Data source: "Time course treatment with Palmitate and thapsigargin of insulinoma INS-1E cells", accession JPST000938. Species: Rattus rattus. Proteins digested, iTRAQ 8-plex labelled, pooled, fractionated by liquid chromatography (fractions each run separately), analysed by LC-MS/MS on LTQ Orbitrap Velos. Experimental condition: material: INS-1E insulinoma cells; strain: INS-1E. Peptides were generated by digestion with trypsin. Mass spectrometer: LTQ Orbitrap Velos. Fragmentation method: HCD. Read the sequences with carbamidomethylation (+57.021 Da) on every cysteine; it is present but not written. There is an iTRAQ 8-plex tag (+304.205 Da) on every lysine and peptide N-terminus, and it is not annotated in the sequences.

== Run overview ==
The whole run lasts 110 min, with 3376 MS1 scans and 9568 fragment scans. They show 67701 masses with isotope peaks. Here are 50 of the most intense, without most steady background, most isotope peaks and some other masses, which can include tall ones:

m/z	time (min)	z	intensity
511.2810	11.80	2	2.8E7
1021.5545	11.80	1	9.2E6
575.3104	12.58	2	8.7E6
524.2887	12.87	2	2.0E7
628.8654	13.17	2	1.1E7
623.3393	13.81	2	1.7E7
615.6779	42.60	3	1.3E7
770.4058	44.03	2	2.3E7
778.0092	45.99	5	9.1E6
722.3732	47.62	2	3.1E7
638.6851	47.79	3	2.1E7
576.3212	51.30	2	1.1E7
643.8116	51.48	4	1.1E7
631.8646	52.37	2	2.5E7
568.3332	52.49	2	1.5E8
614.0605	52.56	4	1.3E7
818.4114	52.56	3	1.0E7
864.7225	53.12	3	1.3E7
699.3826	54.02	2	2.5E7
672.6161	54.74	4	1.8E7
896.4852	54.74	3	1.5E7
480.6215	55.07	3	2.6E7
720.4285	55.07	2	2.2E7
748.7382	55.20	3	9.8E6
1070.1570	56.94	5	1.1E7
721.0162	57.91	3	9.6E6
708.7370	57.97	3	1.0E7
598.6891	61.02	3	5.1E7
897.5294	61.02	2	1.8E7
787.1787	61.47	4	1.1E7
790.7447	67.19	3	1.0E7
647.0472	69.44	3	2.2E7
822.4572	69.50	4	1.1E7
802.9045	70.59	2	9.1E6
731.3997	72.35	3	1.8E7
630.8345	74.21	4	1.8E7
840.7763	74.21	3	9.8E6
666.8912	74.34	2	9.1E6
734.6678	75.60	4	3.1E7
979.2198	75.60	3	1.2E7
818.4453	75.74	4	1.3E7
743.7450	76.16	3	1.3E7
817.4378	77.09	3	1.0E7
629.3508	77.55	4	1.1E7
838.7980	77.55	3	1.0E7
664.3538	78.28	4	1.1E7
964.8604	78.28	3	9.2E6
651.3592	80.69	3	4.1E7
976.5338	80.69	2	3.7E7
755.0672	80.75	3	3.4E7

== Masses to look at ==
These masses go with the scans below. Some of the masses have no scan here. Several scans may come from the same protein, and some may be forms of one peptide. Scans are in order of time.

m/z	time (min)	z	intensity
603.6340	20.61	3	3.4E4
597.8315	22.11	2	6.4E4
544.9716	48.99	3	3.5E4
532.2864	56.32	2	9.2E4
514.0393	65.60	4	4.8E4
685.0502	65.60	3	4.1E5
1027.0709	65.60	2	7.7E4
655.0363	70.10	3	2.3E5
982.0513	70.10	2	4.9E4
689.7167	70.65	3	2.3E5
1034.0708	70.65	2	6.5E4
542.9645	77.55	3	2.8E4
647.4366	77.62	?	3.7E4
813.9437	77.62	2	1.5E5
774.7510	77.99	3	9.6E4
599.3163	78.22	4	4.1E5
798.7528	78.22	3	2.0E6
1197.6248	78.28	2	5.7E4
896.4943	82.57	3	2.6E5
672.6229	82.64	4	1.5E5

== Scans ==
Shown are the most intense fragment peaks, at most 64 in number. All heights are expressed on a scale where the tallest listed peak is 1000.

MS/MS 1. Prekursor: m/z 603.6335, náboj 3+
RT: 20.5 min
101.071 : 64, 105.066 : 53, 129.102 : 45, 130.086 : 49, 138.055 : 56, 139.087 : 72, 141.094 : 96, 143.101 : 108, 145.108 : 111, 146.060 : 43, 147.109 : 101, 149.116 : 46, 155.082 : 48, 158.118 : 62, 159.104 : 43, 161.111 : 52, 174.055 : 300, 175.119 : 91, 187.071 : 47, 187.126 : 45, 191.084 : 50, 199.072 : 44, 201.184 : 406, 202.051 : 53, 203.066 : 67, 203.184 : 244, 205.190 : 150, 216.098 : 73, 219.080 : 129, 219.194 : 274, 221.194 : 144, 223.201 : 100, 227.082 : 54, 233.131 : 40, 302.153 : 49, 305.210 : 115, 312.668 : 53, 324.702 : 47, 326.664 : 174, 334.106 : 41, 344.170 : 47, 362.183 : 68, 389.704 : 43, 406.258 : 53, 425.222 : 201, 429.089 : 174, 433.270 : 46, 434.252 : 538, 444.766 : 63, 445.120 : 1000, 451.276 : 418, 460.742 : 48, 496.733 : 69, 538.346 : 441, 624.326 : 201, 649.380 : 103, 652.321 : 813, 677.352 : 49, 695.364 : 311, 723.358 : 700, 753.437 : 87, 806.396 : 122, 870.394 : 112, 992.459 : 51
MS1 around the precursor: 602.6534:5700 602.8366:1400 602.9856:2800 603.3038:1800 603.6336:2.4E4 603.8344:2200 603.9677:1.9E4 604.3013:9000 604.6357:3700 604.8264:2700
Leading candidate: EW(diox)AM(ox)ADSQSK - 0.90
Marked peaks: imm(Q) (101.071) | whole tag (305.210) | y3-H2O++ (324.702) | int M(ox)AD (334.106) | a1 (406.258) | b1 (434.252) | y2 (538.346) | a2 (624.326) | y3-NH3 (649.380) | b2 (652.321) | a3 (695.364) | b3 (723.358) | y4 (753.437) | b4-CH4SO (806.396) | b4 (870.394) | b6-CH4SO (992.459)

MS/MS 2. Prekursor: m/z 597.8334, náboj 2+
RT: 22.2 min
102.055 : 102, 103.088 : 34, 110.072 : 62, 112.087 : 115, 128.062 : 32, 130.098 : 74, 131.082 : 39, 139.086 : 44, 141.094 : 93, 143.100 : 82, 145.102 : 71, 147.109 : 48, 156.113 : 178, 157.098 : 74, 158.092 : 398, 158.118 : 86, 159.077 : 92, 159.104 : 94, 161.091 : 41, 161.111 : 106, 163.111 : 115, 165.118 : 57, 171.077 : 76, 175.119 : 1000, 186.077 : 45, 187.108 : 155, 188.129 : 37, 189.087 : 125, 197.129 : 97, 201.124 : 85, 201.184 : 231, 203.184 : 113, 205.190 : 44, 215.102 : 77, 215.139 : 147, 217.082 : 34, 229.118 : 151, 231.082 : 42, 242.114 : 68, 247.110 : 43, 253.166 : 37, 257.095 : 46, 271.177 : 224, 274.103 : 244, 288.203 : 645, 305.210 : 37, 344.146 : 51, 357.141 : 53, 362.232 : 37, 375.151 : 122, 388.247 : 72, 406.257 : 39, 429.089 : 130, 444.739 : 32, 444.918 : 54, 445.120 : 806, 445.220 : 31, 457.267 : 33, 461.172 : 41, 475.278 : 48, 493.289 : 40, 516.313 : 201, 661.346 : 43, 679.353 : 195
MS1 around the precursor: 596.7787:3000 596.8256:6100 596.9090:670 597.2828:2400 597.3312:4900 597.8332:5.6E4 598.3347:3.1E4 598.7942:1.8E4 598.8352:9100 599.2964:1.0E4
Leading candidate: TSADVEIR - 0.99
Marked peaks: imm(E) (102.055) | imm(R-NH3) (112.087) | y1-NH3 (158.092) | y1 (175.119) | y2-NH3 (271.177) | int SAD (274.103) | y2 (288.203) | whole tag (305.210) | int DVE (344.146) | b1 (406.257) | b2-H2O (475.278) | b2 (493.289) | y4 (516.313) | b4-H2O (661.346) | b4 (679.353)

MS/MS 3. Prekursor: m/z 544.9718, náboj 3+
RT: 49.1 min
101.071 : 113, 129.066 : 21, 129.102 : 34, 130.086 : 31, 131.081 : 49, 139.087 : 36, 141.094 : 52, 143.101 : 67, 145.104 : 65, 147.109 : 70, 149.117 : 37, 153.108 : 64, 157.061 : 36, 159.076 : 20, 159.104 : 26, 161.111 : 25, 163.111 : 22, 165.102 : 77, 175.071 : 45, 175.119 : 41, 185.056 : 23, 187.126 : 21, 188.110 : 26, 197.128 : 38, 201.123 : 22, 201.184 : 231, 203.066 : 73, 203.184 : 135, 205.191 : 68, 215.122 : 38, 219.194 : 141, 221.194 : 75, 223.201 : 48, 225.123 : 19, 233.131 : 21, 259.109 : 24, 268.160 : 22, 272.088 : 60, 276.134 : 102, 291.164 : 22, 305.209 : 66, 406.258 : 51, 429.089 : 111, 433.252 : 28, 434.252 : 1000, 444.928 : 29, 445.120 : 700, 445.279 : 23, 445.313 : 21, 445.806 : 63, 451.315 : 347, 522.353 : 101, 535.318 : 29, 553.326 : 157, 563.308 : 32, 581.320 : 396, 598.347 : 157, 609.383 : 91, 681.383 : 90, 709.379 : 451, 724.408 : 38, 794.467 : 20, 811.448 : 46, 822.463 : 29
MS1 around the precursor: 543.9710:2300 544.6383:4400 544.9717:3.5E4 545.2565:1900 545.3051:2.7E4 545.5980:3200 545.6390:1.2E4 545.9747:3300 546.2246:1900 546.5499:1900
Leading candidate: EFQLSDSAK - 0.99
Marked peaks: imm(Q) (101.071) | int SA-CO (131.081) | int SA (159.076) | int SD-CO (175.071) | int SD-H2O (185.056) | int LS (201.123) | int SD (203.066) | int FQ (276.134) | whole tag (305.209) | a1 (406.258) | b1 (434.252) | y1 (451.315) | y2 (522.353) | a2 (553.326) | b2-H2O (563.308) | b2 (581.320) | y3 (609.383) | a3 (681.383) | b3 (709.379) | y4 (724.408) | a4 (794.467) | y5 (811.448) | b4 (822.463)

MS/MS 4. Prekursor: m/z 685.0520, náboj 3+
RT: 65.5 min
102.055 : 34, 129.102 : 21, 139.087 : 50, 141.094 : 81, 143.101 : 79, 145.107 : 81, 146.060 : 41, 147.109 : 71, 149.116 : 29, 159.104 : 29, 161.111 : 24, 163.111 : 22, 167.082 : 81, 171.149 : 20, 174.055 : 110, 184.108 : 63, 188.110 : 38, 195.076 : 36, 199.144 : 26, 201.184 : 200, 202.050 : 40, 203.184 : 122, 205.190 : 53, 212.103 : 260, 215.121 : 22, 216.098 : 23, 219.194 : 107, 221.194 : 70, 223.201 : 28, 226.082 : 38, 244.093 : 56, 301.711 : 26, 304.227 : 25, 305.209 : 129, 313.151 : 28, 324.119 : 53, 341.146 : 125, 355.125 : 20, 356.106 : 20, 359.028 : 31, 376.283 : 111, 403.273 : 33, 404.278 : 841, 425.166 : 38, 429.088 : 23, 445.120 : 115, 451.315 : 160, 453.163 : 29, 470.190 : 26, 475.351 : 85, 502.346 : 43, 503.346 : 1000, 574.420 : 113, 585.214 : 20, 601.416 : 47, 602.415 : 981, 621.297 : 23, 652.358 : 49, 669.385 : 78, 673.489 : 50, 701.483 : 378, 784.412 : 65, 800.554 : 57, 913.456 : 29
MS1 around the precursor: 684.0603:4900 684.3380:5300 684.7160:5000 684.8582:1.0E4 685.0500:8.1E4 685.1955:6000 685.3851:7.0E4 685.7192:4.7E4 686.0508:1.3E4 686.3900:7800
Leading candidate: VVVVVPNEEDW(diox)K - 0.90
Marked peaks: imm(E) (102.055) | int VV-CO (171.149) | int PN-CO (184.108) | int VV (199.144) | int PN (212.103) | int NE-CO (216.098) | int NE-H2O (226.082) | int NE (244.093) | whole tag (305.209) | int PNE (341.146) | a1 (376.283) | b1 (404.278) | y1 (451.315) | int PNEE (470.190) | a2 (475.351) | b2 (503.346) | a3 (574.420) | int PNEED (585.214) | b3 (602.415) | y2-NH3 (652.358) | y2 (669.385) | a4 (673.489) | b4 (701.483) | y3 (784.412) | b5 (800.554) | y4 (913.456)

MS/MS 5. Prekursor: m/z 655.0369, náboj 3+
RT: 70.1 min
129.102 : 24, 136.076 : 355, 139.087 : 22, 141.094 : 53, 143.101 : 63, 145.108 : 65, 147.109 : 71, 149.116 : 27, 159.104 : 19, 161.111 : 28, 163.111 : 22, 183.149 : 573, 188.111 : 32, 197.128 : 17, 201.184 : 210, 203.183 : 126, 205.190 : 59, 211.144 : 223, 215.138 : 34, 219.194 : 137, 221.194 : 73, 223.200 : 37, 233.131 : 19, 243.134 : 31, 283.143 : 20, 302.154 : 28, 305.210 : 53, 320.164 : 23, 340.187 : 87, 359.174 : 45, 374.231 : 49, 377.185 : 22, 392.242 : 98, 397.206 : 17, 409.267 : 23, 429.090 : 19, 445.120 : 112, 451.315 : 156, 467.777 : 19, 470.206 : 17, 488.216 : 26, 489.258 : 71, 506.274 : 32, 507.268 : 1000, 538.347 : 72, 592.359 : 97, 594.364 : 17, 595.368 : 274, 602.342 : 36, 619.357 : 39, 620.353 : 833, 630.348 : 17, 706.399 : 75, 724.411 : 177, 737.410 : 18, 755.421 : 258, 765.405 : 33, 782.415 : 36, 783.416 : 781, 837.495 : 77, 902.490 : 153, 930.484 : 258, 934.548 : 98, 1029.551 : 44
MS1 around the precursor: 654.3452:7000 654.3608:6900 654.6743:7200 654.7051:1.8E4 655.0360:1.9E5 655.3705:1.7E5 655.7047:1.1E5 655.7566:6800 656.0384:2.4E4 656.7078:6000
Leading candidate: SDLYFVPLEGSK - 0.99
Marked peaks: imm(Y) (136.076) | int PL-CO (183.149) | int VP (197.128) | int PL (211.144) | int LE-CO (215.138) | int LE (243.134) | whole tag (305.210) | int PLE (340.187) | b1 (392.242) | int PLEG (397.206) | y1 (451.315) | y6++ (467.777) | b2-H2O (489.258) | b2 (507.268) | y2 (538.347) | a3 (592.359) | y3 (595.368) | b3-H2O (602.342) | b3 (620.353) | y4-H2O (706.399) | y4 (724.411) | a4 (755.421) | b4-H2O (765.405) | b4 (783.416) | y5 (837.495) | a5 (902.490) | b5 (930.484) | y6 (934.548) | b6 (1029.551)

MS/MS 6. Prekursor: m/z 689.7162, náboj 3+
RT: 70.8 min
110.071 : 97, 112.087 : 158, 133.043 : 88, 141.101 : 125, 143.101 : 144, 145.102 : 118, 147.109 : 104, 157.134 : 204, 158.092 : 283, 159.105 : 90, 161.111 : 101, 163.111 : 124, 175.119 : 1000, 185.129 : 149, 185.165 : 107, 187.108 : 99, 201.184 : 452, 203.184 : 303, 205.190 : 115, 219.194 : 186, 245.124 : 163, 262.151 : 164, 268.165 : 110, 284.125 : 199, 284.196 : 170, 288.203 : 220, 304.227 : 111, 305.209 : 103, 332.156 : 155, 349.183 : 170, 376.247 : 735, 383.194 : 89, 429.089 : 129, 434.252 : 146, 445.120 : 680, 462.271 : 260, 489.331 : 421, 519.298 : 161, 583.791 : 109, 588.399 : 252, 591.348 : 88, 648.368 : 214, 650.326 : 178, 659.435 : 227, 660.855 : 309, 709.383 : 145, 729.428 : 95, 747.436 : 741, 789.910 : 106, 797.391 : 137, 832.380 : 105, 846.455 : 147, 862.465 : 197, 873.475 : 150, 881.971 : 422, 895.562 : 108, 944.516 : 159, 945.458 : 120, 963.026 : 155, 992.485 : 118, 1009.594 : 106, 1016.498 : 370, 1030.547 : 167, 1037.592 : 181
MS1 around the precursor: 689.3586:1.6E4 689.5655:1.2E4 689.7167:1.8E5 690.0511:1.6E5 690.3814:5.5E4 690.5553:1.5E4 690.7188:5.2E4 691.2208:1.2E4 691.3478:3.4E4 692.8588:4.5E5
Leading candidate: AIVAIENPADVSVISSR plus a sodium ion in place of a proton (+21.982 Da), site not determined - 0.90
Marked peaks: imm(R-NH3) (112.087) | int AI-CO (157.134) | y1-NH3 (158.092) | y1 (175.119) | int AI (185.129) | int VS (187.108) | y2-NH3 (245.124) | y2 (262.151) | int PAD (284.125) | int IVA (284.196) | whole tag (305.209) | y3-NH3 (332.156) | y3 (349.183) | b1 (376.247) | int PADV (383.194) | y4 (462.271) | b2 (489.331) | b3 (588.399) | y6 (648.368) | b4 (659.435) | y7-H2O (729.428) | y7 (747.436) | y15++ (789.910) | y16++ (846.455) | y8 (862.465) | a7 (1009.594) | y10 (1030.547) | b7 (1037.592)

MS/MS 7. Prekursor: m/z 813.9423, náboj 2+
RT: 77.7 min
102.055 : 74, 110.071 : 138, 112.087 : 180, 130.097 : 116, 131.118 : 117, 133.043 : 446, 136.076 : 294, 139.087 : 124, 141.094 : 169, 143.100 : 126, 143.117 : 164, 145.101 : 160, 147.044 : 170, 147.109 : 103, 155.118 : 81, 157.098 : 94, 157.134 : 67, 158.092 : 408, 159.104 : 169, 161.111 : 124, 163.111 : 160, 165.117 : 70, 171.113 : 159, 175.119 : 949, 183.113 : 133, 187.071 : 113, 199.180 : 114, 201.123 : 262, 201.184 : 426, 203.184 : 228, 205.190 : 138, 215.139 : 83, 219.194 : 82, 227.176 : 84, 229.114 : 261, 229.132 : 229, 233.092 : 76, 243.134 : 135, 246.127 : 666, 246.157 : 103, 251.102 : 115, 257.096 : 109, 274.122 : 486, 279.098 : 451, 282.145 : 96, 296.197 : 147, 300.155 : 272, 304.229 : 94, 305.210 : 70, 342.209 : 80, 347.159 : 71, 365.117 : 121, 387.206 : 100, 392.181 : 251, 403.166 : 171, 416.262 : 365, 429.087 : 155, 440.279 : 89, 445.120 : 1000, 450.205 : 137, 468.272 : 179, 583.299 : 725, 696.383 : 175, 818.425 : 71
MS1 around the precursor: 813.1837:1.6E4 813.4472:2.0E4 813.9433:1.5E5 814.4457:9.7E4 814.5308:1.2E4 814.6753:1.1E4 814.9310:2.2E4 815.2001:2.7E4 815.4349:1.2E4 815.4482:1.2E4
Leading candidate: YDLLCLEGLAR - 0.99
Marked peaks: imm(E) (102.055) | imm(R-NH3) (112.087) | imm(C(cam)) (133.043) | imm(Y) (136.076) | y1-NH3 (158.092) | y1 (175.119) | y2-NH3 (229.132) | y2 (246.157) | int LEG-H2O (282.145) | int LEG (300.155) | whole tag (305.210) | y3-NH3 (342.209) | int LLC (387.206) | int CLE (403.166) | y4 (416.262) | a1 (440.279) | b1 (468.272) | b2 (583.299) | b3 (696.383) | y7 (818.425)

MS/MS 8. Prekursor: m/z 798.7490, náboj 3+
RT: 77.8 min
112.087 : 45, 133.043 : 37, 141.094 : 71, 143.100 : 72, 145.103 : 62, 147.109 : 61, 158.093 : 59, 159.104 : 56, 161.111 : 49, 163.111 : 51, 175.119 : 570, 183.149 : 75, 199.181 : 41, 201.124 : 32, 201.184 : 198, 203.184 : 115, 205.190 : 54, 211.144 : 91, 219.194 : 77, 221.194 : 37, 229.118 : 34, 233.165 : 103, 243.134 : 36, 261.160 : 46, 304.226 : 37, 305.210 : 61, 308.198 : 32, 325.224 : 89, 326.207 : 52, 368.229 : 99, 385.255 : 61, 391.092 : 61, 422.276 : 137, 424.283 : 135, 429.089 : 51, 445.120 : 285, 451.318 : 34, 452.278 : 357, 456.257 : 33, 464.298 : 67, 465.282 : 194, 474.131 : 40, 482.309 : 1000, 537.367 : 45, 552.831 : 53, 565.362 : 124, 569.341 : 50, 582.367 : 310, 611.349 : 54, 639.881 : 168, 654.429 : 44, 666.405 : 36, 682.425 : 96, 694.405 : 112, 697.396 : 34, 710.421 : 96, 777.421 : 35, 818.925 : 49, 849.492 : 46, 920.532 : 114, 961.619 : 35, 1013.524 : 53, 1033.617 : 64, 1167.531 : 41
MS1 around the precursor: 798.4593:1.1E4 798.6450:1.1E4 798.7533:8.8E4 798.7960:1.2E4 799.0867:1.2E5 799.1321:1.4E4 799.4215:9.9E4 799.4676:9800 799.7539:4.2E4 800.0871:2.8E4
Leading candidate: FLEM(ox)CDDLLARVEPPLR - 0.99
Marked peaks: imm(R-NH3) (112.087) | imm(C(cam)) (133.043) | y1-NH3 (158.093) | y1 (175.119) | int PL-CO (183.149) | int DL-CO (201.124) | int PL (211.144) | int DL (229.118) | int LE (243.134) | whole tag (305.210) | int PPL (308.198) | y3-NH3 (368.229) | y3 (385.255) | int CDD (391.092) | a1 (424.283) | b1 (452.278) | int ARVE (456.257) | y4-H2O (464.298) | y4-NH3 (465.282) | y4 (482.309) | a2 (537.367) | b2 (565.362) | y10++ (582.367) | y5 (611.349) | y11++ (639.881) | a3 (666.405) | b3 (694.405) | y12++ (697.396) | y6 (710.421) | y13++ (777.421) | y7-NH3 (849.492) | y8-NH3 (920.532) | y9-NH3 (1033.617) | b7-CH4SO (1167.531)

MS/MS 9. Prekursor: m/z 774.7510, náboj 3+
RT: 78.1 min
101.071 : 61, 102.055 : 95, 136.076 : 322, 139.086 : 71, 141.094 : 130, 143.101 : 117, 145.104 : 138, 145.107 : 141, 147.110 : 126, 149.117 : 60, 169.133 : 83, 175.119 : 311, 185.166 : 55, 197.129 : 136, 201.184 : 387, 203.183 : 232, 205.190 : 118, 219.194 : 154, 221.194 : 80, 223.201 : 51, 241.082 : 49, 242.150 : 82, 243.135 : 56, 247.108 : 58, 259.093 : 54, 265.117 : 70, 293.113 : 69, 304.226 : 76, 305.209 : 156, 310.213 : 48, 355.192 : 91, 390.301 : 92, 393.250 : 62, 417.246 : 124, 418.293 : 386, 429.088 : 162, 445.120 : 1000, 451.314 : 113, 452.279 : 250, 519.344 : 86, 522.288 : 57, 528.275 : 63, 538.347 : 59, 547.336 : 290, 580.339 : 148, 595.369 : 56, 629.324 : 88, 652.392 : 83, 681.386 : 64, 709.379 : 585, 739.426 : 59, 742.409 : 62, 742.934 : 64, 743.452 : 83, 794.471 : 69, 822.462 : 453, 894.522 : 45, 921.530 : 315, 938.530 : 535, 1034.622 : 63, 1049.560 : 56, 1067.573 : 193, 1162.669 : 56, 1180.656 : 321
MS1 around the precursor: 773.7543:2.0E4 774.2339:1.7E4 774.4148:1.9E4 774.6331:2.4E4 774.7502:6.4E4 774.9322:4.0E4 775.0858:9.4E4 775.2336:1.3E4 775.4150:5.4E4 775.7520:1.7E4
Leading candidate: FQELVLQYEESGGSK - 0.99
Marked peaks: imm(Q) (101.071) | imm(E) (102.055) | imm(Y) (136.076) | whole tag (305.209) | y1 (451.314) | b1 (452.279) | y2 (538.347) | b2 (580.339) | y3 (595.369) | y4 (652.392) | a3 (681.386) | b3 (709.379) | y5 (739.426) | a4 (794.471) | b4 (822.462) | b5 (921.530) | b6 (1034.622) | b7 (1162.669)

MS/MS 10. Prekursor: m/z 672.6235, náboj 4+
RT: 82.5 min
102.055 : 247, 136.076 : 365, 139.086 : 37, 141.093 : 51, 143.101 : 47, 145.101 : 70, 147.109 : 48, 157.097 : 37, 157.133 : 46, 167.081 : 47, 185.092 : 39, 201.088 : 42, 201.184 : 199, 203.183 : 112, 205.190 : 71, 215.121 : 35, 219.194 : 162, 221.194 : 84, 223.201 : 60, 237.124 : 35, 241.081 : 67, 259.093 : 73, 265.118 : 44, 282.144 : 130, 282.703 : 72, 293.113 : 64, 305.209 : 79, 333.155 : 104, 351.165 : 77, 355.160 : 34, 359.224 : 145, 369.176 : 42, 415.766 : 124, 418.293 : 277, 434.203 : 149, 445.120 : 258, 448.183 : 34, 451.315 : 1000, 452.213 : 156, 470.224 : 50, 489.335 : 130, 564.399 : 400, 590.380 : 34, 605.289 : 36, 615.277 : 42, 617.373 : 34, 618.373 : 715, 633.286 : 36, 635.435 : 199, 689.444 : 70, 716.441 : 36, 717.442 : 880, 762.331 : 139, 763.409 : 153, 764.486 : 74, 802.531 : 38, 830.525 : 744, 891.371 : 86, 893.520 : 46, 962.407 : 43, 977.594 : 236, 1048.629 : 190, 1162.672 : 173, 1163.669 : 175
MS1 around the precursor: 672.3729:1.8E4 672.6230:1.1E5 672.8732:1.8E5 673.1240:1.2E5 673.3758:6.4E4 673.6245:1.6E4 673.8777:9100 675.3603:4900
Leading candidate: IAEVLFANPPSSTYEEALK - 0.99
Marked peaks: imm(E) (102.055) | imm(Y) (136.076) | int PS-CO (157.097) | int PS-H2O (167.081) | int PS (185.092) | int AE (201.088) | int TY-CO (237.124) | int EE-H2O (241.081) | int EE (259.093) | int TY (265.118) | int PPS (282.144) | y2++ (282.703) | int YE (293.113) | whole tag (305.209) | int FAN (333.155) | int PPSS (369.176) | b1 (418.293) | y1 (451.315) | int PPSST (470.224) | b2 (489.335) | y2 (564.399) | a3 (590.380) | b3 (618.373) | int PPSSTY (633.286) | y3 (635.435) | a4 (689.444) | b4 (717.442) | y11++ (763.409) | a5 (802.531) | b5 (830.525) | y5 (893.520) | b6 (977.594) | b7 (1048.629) | b8 (1162.672) | b8 13C (1163.669)

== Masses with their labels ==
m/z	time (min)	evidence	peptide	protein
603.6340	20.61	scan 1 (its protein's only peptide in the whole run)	EW(diox)AM(ox)ADSQSK	Aplp1 (rests on one peptide)
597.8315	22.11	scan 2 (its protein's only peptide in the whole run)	TSADVEIR	Srcap (rests on one peptide)
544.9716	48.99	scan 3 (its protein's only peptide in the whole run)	EFQLSDSAK	Gna11 (rests on one peptide)
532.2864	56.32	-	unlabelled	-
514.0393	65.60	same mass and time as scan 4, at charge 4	VVVVVPNEEDW(diox)K	Hnrnpul2
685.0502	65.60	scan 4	VVVVVPNEEDW(diox)K	Hnrnpul2
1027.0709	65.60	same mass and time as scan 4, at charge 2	VVVVVPNEEDW(diox)K	Hnrnpul2
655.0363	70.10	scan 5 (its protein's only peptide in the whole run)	SDLYFVPLEGSK	Atn1 (rests on one peptide)
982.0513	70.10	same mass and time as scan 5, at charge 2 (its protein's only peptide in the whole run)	SDLYFVPLEGSK	Atn1 (rests on one peptide)
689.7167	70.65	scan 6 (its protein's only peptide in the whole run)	AIVAIENPADVSVISSR and a sodium ion in place of a proton (+21.982 Da), position not fixed by the fragments	Rpsa (rests on one peptide)
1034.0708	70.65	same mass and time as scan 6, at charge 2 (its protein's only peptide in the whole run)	AIVAIENPADVSVISSR + a sodium ion in place of a proton (+21.982 Da) (site open)	Rpsa (rests on one peptide)
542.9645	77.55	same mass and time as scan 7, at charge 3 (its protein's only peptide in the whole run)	YDLLCLEGLAR	Farsb (rests on one peptide)
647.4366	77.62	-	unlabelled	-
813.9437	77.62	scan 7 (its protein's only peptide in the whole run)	YDLLCLEGLAR	Farsb (rests on one peptide)
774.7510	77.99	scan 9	FQELVLQYEESGGSK	Tyw1
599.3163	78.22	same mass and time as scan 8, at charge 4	FLEM(ox)CDDLLARVEPPLR	Hspa4
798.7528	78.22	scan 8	FLEM(ox)CDDLLARVEPPLR	Hspa4
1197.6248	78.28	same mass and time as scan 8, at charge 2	FLEM(ox)CDDLLARVEPPLR	Hspa4
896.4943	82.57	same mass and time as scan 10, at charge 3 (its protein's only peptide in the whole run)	IAEVLFANPPSSTYEEALK	Rmdn1 (rests on one peptide)
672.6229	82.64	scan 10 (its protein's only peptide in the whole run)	IAEVLFANPPSSTYEEALK	Rmdn1 (rests on one peptide)